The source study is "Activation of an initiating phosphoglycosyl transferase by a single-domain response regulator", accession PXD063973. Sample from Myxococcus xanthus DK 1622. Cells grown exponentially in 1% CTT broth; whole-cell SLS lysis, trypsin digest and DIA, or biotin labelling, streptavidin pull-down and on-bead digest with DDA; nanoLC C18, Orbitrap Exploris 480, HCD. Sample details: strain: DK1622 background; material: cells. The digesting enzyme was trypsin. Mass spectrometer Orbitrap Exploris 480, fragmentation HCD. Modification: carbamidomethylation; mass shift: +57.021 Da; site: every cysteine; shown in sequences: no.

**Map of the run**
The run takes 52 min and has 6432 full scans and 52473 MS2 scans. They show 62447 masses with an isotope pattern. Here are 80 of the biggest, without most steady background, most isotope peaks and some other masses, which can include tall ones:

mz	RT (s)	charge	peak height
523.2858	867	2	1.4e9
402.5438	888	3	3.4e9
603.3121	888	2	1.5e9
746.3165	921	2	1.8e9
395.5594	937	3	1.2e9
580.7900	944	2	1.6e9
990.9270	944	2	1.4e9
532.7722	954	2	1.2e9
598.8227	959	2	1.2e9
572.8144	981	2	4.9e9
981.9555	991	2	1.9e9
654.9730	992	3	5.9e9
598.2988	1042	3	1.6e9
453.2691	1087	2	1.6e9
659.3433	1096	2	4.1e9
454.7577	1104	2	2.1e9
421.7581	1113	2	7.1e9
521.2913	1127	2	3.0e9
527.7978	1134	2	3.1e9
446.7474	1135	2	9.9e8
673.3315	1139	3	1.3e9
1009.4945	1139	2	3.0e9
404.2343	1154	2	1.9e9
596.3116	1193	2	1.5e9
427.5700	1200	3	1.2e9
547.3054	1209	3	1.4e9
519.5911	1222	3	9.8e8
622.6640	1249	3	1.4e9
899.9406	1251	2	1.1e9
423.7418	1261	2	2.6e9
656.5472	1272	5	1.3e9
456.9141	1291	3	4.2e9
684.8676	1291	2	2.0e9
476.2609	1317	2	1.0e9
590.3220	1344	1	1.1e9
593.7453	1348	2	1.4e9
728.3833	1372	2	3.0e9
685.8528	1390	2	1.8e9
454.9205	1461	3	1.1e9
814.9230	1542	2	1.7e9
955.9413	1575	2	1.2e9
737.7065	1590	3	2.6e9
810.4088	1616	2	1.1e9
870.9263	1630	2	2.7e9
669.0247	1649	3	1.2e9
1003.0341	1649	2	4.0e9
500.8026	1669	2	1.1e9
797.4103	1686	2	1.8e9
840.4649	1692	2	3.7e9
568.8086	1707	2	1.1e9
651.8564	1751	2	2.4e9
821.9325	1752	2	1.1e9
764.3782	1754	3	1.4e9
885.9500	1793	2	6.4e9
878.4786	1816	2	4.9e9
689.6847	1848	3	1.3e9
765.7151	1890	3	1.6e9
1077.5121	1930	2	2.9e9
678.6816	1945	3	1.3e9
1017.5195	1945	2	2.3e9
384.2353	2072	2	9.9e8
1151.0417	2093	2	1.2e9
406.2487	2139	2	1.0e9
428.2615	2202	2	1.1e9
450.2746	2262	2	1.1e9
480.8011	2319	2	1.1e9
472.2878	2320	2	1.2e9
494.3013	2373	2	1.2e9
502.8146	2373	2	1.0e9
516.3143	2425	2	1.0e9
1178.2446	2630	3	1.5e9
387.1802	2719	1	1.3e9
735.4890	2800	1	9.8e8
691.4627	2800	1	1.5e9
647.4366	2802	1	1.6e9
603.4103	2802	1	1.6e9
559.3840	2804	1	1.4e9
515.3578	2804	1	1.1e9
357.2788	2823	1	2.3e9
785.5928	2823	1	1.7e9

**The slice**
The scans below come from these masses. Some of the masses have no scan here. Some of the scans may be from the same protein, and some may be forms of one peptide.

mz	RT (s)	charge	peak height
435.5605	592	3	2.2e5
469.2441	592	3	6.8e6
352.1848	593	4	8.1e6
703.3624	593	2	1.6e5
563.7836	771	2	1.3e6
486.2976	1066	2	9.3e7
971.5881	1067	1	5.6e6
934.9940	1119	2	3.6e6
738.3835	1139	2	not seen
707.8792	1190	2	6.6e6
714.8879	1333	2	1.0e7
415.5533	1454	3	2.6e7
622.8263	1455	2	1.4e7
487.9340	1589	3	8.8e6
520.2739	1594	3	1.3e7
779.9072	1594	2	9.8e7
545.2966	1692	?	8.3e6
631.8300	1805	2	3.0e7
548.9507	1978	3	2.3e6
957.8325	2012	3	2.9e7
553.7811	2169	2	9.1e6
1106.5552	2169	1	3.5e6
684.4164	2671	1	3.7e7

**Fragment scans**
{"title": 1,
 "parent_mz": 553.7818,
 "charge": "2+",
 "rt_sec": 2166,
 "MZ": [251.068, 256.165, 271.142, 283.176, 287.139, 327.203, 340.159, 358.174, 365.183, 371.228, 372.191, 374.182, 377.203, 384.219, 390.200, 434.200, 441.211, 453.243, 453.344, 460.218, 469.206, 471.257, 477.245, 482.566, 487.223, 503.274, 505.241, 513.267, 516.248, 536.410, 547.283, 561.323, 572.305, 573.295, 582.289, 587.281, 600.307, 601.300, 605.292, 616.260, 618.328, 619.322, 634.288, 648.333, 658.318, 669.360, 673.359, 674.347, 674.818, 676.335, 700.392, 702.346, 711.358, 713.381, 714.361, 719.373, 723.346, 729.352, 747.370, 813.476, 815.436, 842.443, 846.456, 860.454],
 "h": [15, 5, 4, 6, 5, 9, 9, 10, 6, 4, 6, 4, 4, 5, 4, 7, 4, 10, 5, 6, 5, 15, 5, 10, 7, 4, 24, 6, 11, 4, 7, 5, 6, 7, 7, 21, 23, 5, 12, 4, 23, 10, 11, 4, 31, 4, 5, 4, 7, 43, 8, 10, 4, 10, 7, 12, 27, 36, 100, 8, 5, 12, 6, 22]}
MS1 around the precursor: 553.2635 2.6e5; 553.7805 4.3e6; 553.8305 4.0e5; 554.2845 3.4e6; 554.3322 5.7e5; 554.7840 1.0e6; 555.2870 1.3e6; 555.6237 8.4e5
Best match: EIFSGAAALMP
Confidence: secure, 99%
Protein: TPR domain protein (MXAN_2435, Q1D9L8)
Matched peaks: int(AAL) at 256.17; int(GAAA) at 271.14; int(AAAL) at 327.20; b3-H2O at 372.19; b3 at 390.20; b5-H2O at 516.25; y6 at 573.30; b6-H2O at 587.28; b6 at 605.29; a7 at 648.33; b7-H2O at 658.32; b7 at 676.34; a8 at 719.37; b8-H2O at 729.35; b8 at 747.37; b9-H2O at 842.44; b9 at 860.45

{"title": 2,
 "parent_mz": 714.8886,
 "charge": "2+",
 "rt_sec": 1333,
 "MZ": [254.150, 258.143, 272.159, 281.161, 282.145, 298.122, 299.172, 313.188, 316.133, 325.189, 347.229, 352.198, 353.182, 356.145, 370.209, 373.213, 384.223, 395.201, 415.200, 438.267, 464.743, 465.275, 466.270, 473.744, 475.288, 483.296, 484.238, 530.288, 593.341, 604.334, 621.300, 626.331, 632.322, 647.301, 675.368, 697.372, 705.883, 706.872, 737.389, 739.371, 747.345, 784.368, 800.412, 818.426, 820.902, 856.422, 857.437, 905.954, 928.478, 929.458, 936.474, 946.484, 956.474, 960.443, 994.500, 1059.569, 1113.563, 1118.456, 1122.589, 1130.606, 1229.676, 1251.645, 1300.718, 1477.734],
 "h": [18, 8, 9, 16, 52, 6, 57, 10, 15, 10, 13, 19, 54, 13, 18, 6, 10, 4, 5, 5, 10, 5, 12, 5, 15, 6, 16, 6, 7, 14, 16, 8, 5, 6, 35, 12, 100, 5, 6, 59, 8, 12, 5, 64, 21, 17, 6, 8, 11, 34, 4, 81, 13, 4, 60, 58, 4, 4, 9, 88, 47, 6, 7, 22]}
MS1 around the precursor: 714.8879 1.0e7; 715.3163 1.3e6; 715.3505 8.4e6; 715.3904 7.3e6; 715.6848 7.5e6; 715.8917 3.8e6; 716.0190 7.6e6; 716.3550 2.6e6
Best match: QAVALQE(me)AEQTVK
Confidence: probable, 90%
Protein: Methyl-accepting chemotaxis protein (MCP) signaling domain (MXAN_3453, Q1D6S3)
Matched peaks: b3-H2O at 281.16; b3-NH3 at 282.15; b3 at 299.17; int(ALQ) at 313.19; y3 at 347.23; b4-H2O at 352.20; b4-NH3 at 353.18; b4 at 370.21; y8-H2O++ at 464.74; b5-NH3 at 466.27; y8++ at 473.74; y4 at 475.29; b5 at 483.30; y9++ at 530.29; b6-H2O at 593.34; y5 at 604.33; y6 at 675.37; parent-H2O++ at 705.88; b7-NH3 at 737.39; y7-H2O at 800.41; y7 at 818.43; y8-H2O at 928.48; y8-NH3 at 929.46; b9-H2O at 936.47; y8 at 946.48; y9 at 1059.57; y10 at 1130.61; y11 at 1229.68; y12 at 1300.72

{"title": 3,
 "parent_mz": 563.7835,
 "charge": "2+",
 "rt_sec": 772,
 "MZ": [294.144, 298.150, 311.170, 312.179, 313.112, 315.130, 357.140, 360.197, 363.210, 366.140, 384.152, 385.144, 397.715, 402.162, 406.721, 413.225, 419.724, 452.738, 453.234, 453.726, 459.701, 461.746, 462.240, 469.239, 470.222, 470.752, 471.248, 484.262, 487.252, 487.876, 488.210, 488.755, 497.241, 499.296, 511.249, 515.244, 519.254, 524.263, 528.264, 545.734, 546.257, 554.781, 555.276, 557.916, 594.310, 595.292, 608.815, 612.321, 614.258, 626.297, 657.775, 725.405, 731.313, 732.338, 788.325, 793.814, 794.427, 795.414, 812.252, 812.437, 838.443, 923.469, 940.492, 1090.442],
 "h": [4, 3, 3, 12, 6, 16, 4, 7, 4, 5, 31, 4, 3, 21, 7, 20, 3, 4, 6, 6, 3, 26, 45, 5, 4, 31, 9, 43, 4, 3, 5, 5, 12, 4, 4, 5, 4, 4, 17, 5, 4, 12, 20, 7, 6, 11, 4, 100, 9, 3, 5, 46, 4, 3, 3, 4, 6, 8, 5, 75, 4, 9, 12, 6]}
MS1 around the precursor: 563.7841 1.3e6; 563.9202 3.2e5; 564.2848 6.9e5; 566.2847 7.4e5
Best match: ADQSIQATHR
Confidence: secure, 99%
Protein: Methyl-accepting chemotaxis protein (MCP) signaling domain (MXAN_3453, Q1D6S3)
Matched peaks: y5-NH3++ at 298.15; y2 at 312.18; b3 at 315.13; y6++ at 363.21; b4-H2O at 384.15; y7-H2O++ at 397.72; b4 at 402.16; y7++ at 406.72; y3 at 413.23; y8-H2O++ at 461.75; y8-NH3++ at 462.24; y8++ at 470.75; y4 at 484.26; a5 at 487.25; b5 at 515.24; y9-H2O++ at 519.25; y9++ at 528.26; parent-H2O++ at 554.78; parent-NH3++ at 555.28; y5-H2O at 594.31; y5-NH3 at 595.29; y5 at 612.32; y6 at 725.41; y7-H2O at 794.43; y7-NH3 at 795.41; y7 at 812.44; y8-NH3 at 923.47; y8 at 940.49

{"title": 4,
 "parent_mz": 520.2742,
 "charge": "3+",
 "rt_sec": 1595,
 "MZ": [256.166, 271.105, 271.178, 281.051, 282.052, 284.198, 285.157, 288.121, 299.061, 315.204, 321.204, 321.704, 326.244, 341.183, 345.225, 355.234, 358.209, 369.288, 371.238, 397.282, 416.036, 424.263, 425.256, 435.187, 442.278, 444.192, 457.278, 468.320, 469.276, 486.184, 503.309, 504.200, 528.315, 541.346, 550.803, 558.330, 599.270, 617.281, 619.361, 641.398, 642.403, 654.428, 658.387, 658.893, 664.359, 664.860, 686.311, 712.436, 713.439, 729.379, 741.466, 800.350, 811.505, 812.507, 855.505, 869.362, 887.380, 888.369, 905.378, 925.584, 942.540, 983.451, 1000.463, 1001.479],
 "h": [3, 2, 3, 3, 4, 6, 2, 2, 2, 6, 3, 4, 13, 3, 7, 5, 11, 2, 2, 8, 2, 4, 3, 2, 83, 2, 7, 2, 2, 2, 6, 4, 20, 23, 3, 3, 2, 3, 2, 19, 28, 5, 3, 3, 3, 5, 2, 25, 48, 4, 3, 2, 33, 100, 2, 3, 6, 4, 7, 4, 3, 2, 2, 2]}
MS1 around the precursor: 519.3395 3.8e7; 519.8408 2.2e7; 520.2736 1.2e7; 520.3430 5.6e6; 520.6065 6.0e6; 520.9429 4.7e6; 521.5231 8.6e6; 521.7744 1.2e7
Best match: ADTSEISNSLVPLGR
Confidence: secure, 99%
Protein: TPR domain protein (MXAN_2435, Q1D9L8)
Matched peaks: y5++ at 271.18; b3 at 288.12; y3 at 345.23; y7++ at 371.24; y4-NH3 at 425.26; y4 at 442.28; b5-H2O at 486.18; b5 at 504.20; y10++ at 528.32; y5 at 541.35; b6-H2O at 599.27; b6 at 617.28; y6 at 654.43; b7-H2O at 686.31; y7 at 741.47; b8-H2O at 800.35; y8 at 855.51; b9-H2O at 887.38; b9-NH3 at 888.37; b9 at 905.38; y9 at 942.54; b10-H2O at 1000.46
Probable second peptide in the scan: LIVAIAVNPK [z=2] - b3 at 326.24; y3 at 358.21; b4 at 397.28; y4 at 457.28; y6 at 641.40; y7 at 712.44; y8 at 811.51

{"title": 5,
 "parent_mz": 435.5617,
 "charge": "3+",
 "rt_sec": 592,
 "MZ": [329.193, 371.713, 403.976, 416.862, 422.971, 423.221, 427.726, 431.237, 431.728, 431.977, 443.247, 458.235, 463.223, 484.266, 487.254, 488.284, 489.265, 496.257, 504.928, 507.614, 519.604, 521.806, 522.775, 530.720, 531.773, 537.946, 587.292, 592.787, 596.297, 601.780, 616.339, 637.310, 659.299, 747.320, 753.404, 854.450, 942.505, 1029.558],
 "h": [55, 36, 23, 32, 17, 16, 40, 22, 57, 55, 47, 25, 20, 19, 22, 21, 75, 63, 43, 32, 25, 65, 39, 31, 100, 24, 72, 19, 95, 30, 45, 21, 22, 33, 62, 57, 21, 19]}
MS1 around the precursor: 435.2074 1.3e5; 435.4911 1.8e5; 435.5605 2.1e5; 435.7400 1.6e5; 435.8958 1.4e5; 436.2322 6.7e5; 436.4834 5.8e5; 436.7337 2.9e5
Best match: LEAHTHQLEAR
Confidence: secure, 99%
Protein: Methyl-accepting chemotaxis protein (MCP) signaling domain (MXAN_3453, Q1D6S3)
Matched peaks: y7++ at 427.73; y8-H2O++ at 487.25; y4 at 488.28; y8++ at 496.26; y9-H2O++ at 522.78; y9++ at 531.77; y10-H2O++ at 587.29; y10++ at 596.30; y5 at 616.34; y6 at 753.40; y7 at 854.45

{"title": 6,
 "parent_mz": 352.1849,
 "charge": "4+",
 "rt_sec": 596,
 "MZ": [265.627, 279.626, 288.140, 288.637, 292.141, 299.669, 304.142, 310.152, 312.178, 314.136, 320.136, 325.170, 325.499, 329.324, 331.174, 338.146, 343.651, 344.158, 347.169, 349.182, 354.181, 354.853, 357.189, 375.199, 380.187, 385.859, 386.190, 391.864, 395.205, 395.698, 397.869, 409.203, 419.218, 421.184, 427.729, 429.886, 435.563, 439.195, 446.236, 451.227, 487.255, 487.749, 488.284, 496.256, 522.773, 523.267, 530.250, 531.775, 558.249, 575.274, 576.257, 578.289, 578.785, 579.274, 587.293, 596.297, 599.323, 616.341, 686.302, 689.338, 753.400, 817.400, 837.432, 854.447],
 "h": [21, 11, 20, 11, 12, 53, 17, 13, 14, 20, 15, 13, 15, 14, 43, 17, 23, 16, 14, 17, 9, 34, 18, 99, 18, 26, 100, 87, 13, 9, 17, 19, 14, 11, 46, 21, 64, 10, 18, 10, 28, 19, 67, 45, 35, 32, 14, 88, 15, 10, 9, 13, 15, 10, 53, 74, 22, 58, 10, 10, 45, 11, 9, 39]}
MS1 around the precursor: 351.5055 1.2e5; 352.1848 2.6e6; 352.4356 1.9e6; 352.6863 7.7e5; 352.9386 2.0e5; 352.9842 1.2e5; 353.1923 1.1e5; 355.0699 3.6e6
Compared with scan 5, the neutral mass is about 101.05 Da heavier. The two peak together, so the shorter may have broken off the longer in the ion source. Shared peaks include scan 5's y4, y5, y6, y7, y7++, y8++, y9++ and y10++.
Best match: TLEAHTHQLEAR
Confidence: secure, 99%
Protein: Methyl-accepting chemotaxis protein (MCP) signaling domain (MXAN_3453, Q1D6S3)
Matched peaks: int(AHT-H2O) at 292.14; y5-H2O++ at 299.67; int(AHT) at 310.15; int(EAH-H2O) at 320.14; y8+++ at 331.17; int(EAH) at 338.15; y9+++ at 354.85; y3-H2O at 357.19; y3 at 375.20; b7++ at 395.70; y10+++ at 397.87; y7-NH3++ at 419.22; y7++ at 427.73; y11+++ at 435.56; int(EAHT) at 439.20; int(LEAH) at 451.23; y8-H2O++ at 487.26; y4 at 488.28; y8++ at 496.26; y9-H2O++ at 522.77; y9-NH3++ at 523.27; y9++ at 531.78; y10-H2O++ at 587.29; y10++ at 596.30; y5 at 616.34; y6 at 753.40; y7 at 854.45

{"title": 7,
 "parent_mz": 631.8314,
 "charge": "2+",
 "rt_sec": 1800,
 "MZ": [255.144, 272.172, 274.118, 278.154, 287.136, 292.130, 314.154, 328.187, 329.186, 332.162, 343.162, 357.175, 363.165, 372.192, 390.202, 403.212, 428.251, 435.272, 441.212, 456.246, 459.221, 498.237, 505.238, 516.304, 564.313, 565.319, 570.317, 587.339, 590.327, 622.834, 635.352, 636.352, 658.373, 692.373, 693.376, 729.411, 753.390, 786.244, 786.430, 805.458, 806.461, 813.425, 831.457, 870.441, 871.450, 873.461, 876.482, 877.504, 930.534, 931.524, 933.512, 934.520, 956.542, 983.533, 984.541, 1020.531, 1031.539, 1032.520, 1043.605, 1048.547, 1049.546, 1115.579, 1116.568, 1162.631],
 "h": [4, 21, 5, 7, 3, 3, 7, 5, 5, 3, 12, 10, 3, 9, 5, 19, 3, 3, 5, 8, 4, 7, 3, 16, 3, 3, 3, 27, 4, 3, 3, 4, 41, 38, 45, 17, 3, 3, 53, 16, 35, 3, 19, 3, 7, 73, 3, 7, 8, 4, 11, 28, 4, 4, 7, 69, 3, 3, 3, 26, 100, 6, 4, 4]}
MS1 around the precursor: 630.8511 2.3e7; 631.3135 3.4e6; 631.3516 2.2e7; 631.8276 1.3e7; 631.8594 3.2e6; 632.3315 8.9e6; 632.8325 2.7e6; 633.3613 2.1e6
Best match: EIFSGAAALMPR
Confidence: secure, 99%
Protein: TPR domain protein (MXAN_2435, Q1D9L8)
Matched peaks: y2-NH3 at 255.14; y2 at 272.17; int(FSG-H2O) at 274.12; int(SGAA) at 287.14; int(FSG) at 292.13; int(FSGA) at 363.17; b3-H2O at 372.19; b3 at 390.20; y3 at 403.21; b4-H2O at 459.22; y4 at 516.30; y5 at 587.34; parent-H2O++ at 622.83; y6 at 658.37; y7 at 729.41; y8 at 786.43; y9 at 873.46; y10 at 1020.53
Probable second peptide in the scan: VIDGAIGAEFLR [z=2] - b3 at 328.19; y3 at 435.27; b5 at 456.25; y4 at 564.31; y5 at 635.35; y6 at 692.37; y7 at 805.46; y9 at 933.51; y10 at 1048.55

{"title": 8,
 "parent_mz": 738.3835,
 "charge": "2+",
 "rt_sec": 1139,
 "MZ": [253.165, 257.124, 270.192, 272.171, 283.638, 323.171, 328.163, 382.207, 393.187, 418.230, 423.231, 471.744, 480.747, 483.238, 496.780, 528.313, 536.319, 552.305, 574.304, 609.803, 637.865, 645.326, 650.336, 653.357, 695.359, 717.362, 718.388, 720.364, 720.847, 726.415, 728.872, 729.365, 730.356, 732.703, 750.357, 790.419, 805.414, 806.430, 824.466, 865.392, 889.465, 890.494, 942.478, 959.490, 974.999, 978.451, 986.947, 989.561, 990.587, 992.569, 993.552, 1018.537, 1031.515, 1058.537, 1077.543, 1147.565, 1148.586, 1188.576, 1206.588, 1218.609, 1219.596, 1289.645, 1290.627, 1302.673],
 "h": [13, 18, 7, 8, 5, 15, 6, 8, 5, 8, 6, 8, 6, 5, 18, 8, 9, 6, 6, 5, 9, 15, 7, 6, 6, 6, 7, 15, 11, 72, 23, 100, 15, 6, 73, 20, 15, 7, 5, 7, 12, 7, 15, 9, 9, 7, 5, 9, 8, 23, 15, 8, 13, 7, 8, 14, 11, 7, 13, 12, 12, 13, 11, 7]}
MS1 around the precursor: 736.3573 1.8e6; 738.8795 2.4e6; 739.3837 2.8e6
Best match: IREVLDGVSNSMR
Confidence: secure, 99%
Protein: Methyl-accepting chemotaxis protein (MCP) signaling domain (MXAN_3453, Q1D6S3)
Matched peaks: b2-NH3 at 253.17; b2 at 270.19; b3-NH3 at 382.21; y3 at 393.19; b6 at 726.42; y7 at 750.36; y8 at 865.39; y9 at 978.45; y10 at 1077.54; y11-H2O at 1188.58; y11 at 1206.59

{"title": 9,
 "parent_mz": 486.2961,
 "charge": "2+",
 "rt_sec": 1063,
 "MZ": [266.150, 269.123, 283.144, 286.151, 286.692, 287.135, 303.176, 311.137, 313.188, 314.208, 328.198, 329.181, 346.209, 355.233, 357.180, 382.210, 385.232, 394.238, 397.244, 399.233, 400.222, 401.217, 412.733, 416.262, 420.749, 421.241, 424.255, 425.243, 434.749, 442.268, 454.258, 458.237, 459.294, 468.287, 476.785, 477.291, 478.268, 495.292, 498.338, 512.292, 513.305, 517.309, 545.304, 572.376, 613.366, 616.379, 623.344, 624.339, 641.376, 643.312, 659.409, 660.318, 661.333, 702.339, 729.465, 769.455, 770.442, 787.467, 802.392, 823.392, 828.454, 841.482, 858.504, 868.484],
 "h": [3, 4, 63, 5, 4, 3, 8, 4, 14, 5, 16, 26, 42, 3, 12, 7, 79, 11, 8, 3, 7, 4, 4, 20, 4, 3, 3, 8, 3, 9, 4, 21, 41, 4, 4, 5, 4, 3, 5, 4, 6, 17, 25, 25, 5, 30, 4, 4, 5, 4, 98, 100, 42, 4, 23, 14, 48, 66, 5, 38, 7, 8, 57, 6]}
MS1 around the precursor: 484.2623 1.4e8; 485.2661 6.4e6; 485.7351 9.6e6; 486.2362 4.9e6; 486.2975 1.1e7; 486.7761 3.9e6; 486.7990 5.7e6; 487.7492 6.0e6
Best match: LAQSLIQAK
Confidence: secure, 99%
Protein: TPR domain protein (MXAN_2435, Q1D9L8)
Matched peaks: y5++ at 286.69; b3 at 313.19; int(SLI) at 314.21; y3-H2O at 328.20; y3-NH3 at 329.18; y3 at 346.21; int(LIQ) at 355.23; b4-H2O at 382.21; y7-H2O++ at 385.23; y7++ at 394.24; b4 at 400.22; y8-H2O++ at 420.75; y8-NH3++ at 421.24; y4-NH3 at 442.27; y4 at 459.29; parent-H2O++ at 477.29; b5-H2O at 495.29; b5 at 513.31; y5 at 572.38; y6 at 659.41; y7-H2O at 769.46; y7-NH3 at 770.44; y7 at 787.47; y8-NH3 at 841.48; y8 at 858.50
Probable second peptide in the scan: AASGADIPLR [z=2] - b4 at 287.14; y4 at 498.34; y5 at 613.37; y8 at 828.45

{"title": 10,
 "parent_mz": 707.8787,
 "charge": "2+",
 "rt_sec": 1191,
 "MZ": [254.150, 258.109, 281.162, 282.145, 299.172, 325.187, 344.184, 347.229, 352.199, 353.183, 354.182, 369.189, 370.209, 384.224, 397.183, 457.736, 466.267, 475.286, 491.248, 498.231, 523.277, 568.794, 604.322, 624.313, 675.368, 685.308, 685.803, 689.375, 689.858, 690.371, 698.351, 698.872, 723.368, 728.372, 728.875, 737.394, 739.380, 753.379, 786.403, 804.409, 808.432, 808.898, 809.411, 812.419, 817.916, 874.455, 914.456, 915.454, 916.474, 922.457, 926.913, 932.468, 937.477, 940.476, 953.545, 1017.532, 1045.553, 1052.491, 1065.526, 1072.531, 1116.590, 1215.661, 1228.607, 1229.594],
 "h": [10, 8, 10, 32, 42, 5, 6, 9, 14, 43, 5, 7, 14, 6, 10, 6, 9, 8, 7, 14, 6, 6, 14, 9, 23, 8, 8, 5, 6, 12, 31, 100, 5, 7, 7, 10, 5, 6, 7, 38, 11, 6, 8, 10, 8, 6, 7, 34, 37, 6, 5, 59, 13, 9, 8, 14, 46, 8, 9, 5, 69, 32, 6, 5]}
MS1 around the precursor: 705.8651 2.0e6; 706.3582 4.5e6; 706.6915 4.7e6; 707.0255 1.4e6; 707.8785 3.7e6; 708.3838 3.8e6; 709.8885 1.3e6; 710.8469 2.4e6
Relative to scan 2, the neutral mass is about 14.02 Da lighter. Shared peaks include that scan's b3, b4, y3, y4 and y6. Shifted by that mass, divided by the ion's charge: scan 2's y7 to 804.41, y8 to 932.47, y9 to 1045.55, y9++ to 523.28, y10 to 1116.59.
Best match: QAVALQEAEQTVK
Confidence: secure, 99%
Protein: Methyl-accepting chemotaxis protein (MCP) signaling domain (MXAN_3453, Q1D6S3)
Matched peaks: int(QE) at 258.11; b3-H2O at 281.16; b3-NH3 at 282.15; b3 at 299.17; y3 at 347.23; b4-H2O at 352.20; b4-NH3 at 353.18; b4 at 370.21; y8-H2O++ at 457.74; b5-NH3 at 466.27; y4 at 475.29; y9++ at 523.28; y6 at 675.37; parent-H2O++ at 698.87; b7-NH3 at 723.37; y7-H2O at 786.40; y7 at 804.41; y8-H2O at 914.46; b9-H2O at 922.46; y8 at 932.47; b9 at 940.48; y9 at 1045.55; y10 at 1116.59; y11 at 1215.66

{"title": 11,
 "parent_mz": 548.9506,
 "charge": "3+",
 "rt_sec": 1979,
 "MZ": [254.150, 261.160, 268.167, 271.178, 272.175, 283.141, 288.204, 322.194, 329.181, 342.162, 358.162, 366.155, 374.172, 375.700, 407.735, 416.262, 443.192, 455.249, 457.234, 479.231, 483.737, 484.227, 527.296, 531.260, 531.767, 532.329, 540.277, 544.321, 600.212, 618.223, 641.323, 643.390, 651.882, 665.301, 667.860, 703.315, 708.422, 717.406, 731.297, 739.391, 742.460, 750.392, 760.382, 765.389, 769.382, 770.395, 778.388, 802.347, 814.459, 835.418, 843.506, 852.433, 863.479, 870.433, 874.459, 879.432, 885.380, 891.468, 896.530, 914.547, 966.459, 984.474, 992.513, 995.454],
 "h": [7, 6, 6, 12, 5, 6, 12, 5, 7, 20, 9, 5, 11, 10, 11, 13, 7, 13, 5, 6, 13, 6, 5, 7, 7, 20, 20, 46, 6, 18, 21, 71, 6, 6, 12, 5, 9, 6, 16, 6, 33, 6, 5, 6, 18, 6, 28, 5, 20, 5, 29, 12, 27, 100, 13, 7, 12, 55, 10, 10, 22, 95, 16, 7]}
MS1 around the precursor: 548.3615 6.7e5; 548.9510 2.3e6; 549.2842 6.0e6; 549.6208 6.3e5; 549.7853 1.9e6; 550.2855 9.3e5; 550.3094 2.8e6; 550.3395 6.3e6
Best match: MGN(deam)GAGELATVVQQLR
Confidence: probable, 90%
Protein: Methyl-accepting chemotaxis protein (MCP) signaling domain (MXAN_3453, Q1D6S3)
Matched peaks: y2-NH3 at 271.18; y2 at 288.20; y5++ at 322.19; y3 at 416.26; y4-NH3 at 527.30; y4 at 544.32; b7-H2O at 600.21; b7 at 618.22; y5 at 643.39; b8 at 731.30; y6 at 742.46; b9 at 802.35; y7 at 843.51; b10-H2O at 885.38; y8-H2O at 896.53; y8 at 914.55

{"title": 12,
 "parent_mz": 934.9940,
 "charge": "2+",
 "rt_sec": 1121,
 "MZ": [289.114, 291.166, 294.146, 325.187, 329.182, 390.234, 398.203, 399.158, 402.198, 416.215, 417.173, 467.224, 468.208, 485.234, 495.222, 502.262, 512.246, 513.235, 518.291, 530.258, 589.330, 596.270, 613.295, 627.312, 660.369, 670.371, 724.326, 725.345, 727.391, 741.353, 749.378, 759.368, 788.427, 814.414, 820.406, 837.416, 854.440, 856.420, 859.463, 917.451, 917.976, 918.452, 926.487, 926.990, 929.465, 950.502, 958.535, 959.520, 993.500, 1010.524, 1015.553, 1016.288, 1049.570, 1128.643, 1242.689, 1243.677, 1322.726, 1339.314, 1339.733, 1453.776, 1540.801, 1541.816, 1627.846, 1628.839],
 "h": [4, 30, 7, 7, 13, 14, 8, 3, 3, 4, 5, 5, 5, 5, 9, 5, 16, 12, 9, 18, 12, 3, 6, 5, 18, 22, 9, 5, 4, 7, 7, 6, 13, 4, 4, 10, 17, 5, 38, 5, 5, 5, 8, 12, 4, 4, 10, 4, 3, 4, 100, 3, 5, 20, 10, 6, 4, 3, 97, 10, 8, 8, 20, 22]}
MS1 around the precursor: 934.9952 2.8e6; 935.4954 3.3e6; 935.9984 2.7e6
Best match: IQSSNPNIGVAQAAQVGSK
Confidence: secure, 99%
Protein: Methyl-accepting chemotaxis protein (MCP) signaling domain (MXAN_3453, Q1D6S3)
Matched peaks: int(SSN) at 289.11; y3 at 291.17; int(PNI) at 325.19; b3 at 329.18; y4 at 390.23; b4-H2O at 398.20; b4 at 416.22; int(QSSN) at 417.17; a5 at 502.26; b5-H2O at 512.25; b5-NH3 at 513.24; y5 at 518.29; b5 at 530.26; y6 at 589.33; b6 at 627.31; y7 at 660.37; y14++ at 670.37; b7-NH3 at 724.33; y15++ at 727.39; b7 at 741.35; y8 at 788.43; y17++ at 814.41; b8-NH3 at 837.42; b8 at 854.44; y9 at 859.46; parent-NH3++ at 926.49; parent-NH3++ isotope at 926.99; y10 at 958.54; b10-NH3 at 993.50; b10 at 1010.52; y11 at 1015.55; y12 at 1128.64; y13 at 1242.69; y14 at 1339.73; y15 at 1453.78; y16 at 1540.80; y16 isotope at 1541.82; y17 at 1627.85; y17 isotope at 1628.84

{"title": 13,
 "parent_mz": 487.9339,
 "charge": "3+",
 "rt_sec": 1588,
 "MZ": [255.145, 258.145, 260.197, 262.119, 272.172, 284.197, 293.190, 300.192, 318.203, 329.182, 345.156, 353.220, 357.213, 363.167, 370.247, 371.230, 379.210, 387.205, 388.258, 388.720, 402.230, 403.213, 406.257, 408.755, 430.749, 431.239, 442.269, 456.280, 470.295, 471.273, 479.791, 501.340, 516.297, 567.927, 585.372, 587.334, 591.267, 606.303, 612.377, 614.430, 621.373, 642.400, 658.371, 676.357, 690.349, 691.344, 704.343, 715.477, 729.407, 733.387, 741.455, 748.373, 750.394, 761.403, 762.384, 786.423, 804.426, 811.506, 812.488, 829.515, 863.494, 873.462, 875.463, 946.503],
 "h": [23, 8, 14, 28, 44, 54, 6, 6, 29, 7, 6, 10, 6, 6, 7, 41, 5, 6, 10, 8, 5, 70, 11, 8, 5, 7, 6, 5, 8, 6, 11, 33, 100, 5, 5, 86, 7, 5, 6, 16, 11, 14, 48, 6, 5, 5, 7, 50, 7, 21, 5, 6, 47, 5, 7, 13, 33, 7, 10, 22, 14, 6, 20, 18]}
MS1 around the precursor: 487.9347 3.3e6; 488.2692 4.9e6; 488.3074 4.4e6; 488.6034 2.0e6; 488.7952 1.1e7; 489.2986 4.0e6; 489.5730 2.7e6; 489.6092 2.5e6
Compared with scan 7, this peptide measures about 199.13 Da heavier. The peaks in common include that scan's y2, y3, y4, y5, y6, y7, y8 and y9.
Best match: AKEIFSGAAALMPR
Confidence: secure, 99%
Protein: TPR domain protein (MXAN_2435, Q1D9L8)
Matched peaks: y2-NH3 at 255.15; int(KE) at 258.15; y2 at 272.17; b3 at 329.18; int(KEI-H2O) at 353.22; int(FSGA) at 363.17; int(KEI) at 371.23; int(AALM) at 387.21; y3 at 403.21; b4 at 442.27; y4 at 516.30; y5 at 587.33; y6 at 658.37; y7 at 729.41; b7 at 733.39; y8 at 786.42; b8 at 804.43; y9 at 873.46; b9 at 875.46; b10 at 946.50

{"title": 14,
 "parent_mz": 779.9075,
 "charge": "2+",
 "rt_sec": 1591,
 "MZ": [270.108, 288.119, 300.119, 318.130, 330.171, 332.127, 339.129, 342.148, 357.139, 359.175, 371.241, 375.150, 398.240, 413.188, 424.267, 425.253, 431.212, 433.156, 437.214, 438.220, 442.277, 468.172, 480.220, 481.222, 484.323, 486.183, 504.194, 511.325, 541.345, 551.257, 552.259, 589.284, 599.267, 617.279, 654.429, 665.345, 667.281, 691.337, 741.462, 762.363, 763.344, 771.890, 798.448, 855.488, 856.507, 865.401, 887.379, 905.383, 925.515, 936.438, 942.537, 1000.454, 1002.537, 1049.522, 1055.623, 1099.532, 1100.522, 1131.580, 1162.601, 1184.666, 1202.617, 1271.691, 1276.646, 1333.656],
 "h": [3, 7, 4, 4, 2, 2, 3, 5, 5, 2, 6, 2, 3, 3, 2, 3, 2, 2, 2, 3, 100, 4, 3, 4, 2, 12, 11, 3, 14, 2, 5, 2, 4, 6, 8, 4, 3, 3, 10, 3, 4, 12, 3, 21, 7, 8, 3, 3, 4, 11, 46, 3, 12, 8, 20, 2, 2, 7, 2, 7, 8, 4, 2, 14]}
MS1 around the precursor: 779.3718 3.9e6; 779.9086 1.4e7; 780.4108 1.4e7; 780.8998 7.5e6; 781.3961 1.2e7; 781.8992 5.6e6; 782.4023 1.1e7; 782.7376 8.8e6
Same neutral mass as scan 4, at another charge and at about the same time. Shared peaks include scan 4's b5, b6, b9, y4, y5, y6, y7 and y9.
Best match: ADTSEISNSLVPLGR
Confidence: secure, 99%
Protein: TPR domain protein (MXAN_2435, Q1D9L8)
Matched peaks: b3-H2O at 270.11; b3 at 288.12; int(TSE-H2O) at 300.12; int(TSE) at 318.13; b4-H2O at 357.14; b4 at 375.15; y4-H2O at 424.27; y4-NH3 at 425.25; int(TSEI) at 431.21; int(DTSE) at 433.16; y4 at 442.28; b5-H2O at 486.18; b5 at 504.19; y5 at 541.35; a6 at 589.28; b6-H2O at 599.27; b6 at 617.28; y6 at 654.43; y7 at 741.46; b9-H2O at 887.38; b9 at 905.38; y9-NH3 at 925.52; y9 at 942.54; b10-H2O at 1000.45; y10 at 1055.62; b11-H2O at 1099.53; y11 at 1184.67; y12 at 1271.69

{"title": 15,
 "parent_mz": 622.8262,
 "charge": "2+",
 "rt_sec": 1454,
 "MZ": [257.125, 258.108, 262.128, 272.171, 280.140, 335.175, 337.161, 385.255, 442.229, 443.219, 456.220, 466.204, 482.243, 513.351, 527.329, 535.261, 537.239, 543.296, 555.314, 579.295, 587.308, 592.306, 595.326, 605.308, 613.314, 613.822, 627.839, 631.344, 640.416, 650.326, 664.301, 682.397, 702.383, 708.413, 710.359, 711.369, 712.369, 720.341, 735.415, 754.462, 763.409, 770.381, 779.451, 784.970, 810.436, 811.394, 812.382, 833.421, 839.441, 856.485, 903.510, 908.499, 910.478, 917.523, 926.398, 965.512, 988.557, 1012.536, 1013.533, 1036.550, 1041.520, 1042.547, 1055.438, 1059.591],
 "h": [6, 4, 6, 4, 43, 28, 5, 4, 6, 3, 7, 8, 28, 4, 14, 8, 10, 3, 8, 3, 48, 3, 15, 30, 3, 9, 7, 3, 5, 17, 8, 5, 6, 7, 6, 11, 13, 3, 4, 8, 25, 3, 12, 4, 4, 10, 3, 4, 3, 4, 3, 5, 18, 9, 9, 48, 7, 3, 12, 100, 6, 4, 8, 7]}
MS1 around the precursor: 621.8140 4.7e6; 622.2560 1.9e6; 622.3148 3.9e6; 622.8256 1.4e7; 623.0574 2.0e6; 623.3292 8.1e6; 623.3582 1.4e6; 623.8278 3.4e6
Best match: AHAGEALLFMGK
Confidence: secure, 99%
Protein: TPR domain protein (MXAN_2435, Q1D9L8)
Matched peaks: int(AGE) at 258.11; b3-H2O at 262.13; b3 at 280.14; y3 at 335.18; b4 at 337.16; b5 at 466.20; y4 at 482.24; b6 at 537.24; y11++ at 587.31; y5 at 595.33; parent-H2O++ at 613.82; b7 at 650.33; y6 at 708.41; a8 at 735.42; b8 at 763.41; y7 at 779.45; y8 at 908.50; b9 at 910.48; y9 at 965.51; y10 at 1036.55; b10 at 1041.52

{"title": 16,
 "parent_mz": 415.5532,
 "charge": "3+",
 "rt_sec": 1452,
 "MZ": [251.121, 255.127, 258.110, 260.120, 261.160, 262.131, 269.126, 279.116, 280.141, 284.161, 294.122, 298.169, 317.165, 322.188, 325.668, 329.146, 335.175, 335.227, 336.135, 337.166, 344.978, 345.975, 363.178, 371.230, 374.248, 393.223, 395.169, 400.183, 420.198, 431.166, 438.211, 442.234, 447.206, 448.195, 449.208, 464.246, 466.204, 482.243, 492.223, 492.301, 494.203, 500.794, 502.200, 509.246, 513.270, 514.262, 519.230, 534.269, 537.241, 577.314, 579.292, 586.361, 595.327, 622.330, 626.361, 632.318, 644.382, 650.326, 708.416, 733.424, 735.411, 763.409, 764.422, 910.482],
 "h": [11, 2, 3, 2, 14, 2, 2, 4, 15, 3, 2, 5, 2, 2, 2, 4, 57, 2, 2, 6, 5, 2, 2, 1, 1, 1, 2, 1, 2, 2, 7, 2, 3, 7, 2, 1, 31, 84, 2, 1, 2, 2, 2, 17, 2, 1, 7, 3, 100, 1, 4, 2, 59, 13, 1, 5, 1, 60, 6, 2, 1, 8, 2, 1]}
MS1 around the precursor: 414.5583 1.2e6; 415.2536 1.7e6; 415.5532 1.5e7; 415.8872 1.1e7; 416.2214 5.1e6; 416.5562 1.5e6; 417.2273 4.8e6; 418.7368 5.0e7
The same neutral mass as scan 15, at another charge and at about the same time. The peaks in common include that scan's b6, b7, b8, b9, y3, y4, y5 and y6.
Best match: AHAGEALLFMGK
Confidence: secure, 99%
Protein: TPR domain protein (MXAN_2435, Q1D9L8)
Matched peaks: int(FM-CO) at 251.12; int(AGE) at 258.11; b6-H2O++ at 260.12; int(LF) at 261.16; b3-H2O at 262.13; b6++ at 269.13; int(FM) at 279.12; b3 at 280.14; y5++ at 298.17; y3-H2O at 317.17; b7++ at 325.67; int(AGEA) at 329.15; y3 at 335.18; b4 at 337.17; int(HAGE) at 395.17; a5 at 438.21; b5-H2O at 448.20; b5 at 466.20; y4 at 482.24; a6 at 509.25; b6-H2O at 519.23; b6 at 537.24; y5 at 595.33; a7 at 622.33; b7-H2O at 632.32; b7 at 650.33; y6 at 708.42; b8 at 763.41; b9 at 910.48

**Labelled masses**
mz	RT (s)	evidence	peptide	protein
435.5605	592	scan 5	LEAHTHQLEAR	Methyl-accepting chemotaxis protein (MCP) signaling domain (Q1D6S3)
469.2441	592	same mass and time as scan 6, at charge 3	TLEAHTHQLEAR	Methyl-accepting chemotaxis protein (MCP) signaling domain (Q1D6S3)
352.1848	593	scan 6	TLEAHTHQLEAR	Methyl-accepting chemotaxis protein (MCP) signaling domain (Q1D6S3)
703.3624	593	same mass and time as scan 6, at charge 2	TLEAHTHQLEAR	Methyl-accepting chemotaxis protein (MCP) signaling domain (Q1D6S3)
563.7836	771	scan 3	ADQSIQATHR	Methyl-accepting chemotaxis protein (MCP) signaling domain (Q1D6S3)
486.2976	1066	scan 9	LAQSLIQAK	TPR domain protein (Q1D9L8)
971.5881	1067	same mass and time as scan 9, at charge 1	LAQSLIQAK	TPR domain protein (Q1D9L8)
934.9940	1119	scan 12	IQSSNPNIGVAQAAQVGSK	Methyl-accepting chemotaxis protein (MCP) signaling domain (Q1D6S3)
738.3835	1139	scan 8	IREVLDGVSNSMR	Methyl-accepting chemotaxis protein (MCP) signaling domain (Q1D6S3)
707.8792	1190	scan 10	QAVALQEAEQTVK	Methyl-accepting chemotaxis protein (MCP) signaling domain (Q1D6S3)
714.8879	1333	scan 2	QAVALQE(me)AEQTVK	Methyl-accepting chemotaxis protein (MCP) signaling domain (Q1D6S3)
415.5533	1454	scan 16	AHAGEALLFMGK	TPR domain protein (Q1D9L8)
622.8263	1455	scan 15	AHAGEALLFMGK	TPR domain protein (Q1D9L8)
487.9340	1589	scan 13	AKEIFSGAAALMPR	TPR domain protein (Q1D9L8)
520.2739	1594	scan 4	ADTSEISNSLVPLGR	TPR domain protein (Q1D9L8)
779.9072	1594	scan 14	ADTSEISNSLVPLGR	TPR domain protein (Q1D9L8)
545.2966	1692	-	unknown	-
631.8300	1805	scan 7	EIFSGAAALMPR	TPR domain protein (Q1D9L8)
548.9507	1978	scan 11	MGN(deam)GAGELATVVQQLR	Methyl-accepting chemotaxis protein (MCP) signaling domain (Q1D6S3)
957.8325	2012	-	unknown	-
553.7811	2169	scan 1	EIFSGAAALMP	TPR domain protein (Q1D9L8)
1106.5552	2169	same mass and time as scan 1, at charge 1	EIFSGAAALMP	TPR domain protein (Q1D9L8)
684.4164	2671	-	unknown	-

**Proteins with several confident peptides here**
- Scans 1, 4, 7, 9, 13, 14, 15 and 16: 6 peptides of TPR domain protein (MXAN_2435, Q1D9L8). These scans cover residues 9-23, 45-58, 98-109 and 132-140 of its 150 residues.
- Scans 2, 3, 5, 6, 8, 10, 11 and 12: 7 peptides of Methyl-accepting chemotaxis protein (MCP) signaling domain (MXAN_3453, Q1D6S3). These scans cover residues 189-207, 426-437, 448-463, 476-488 and 599-621 of its 737 residues.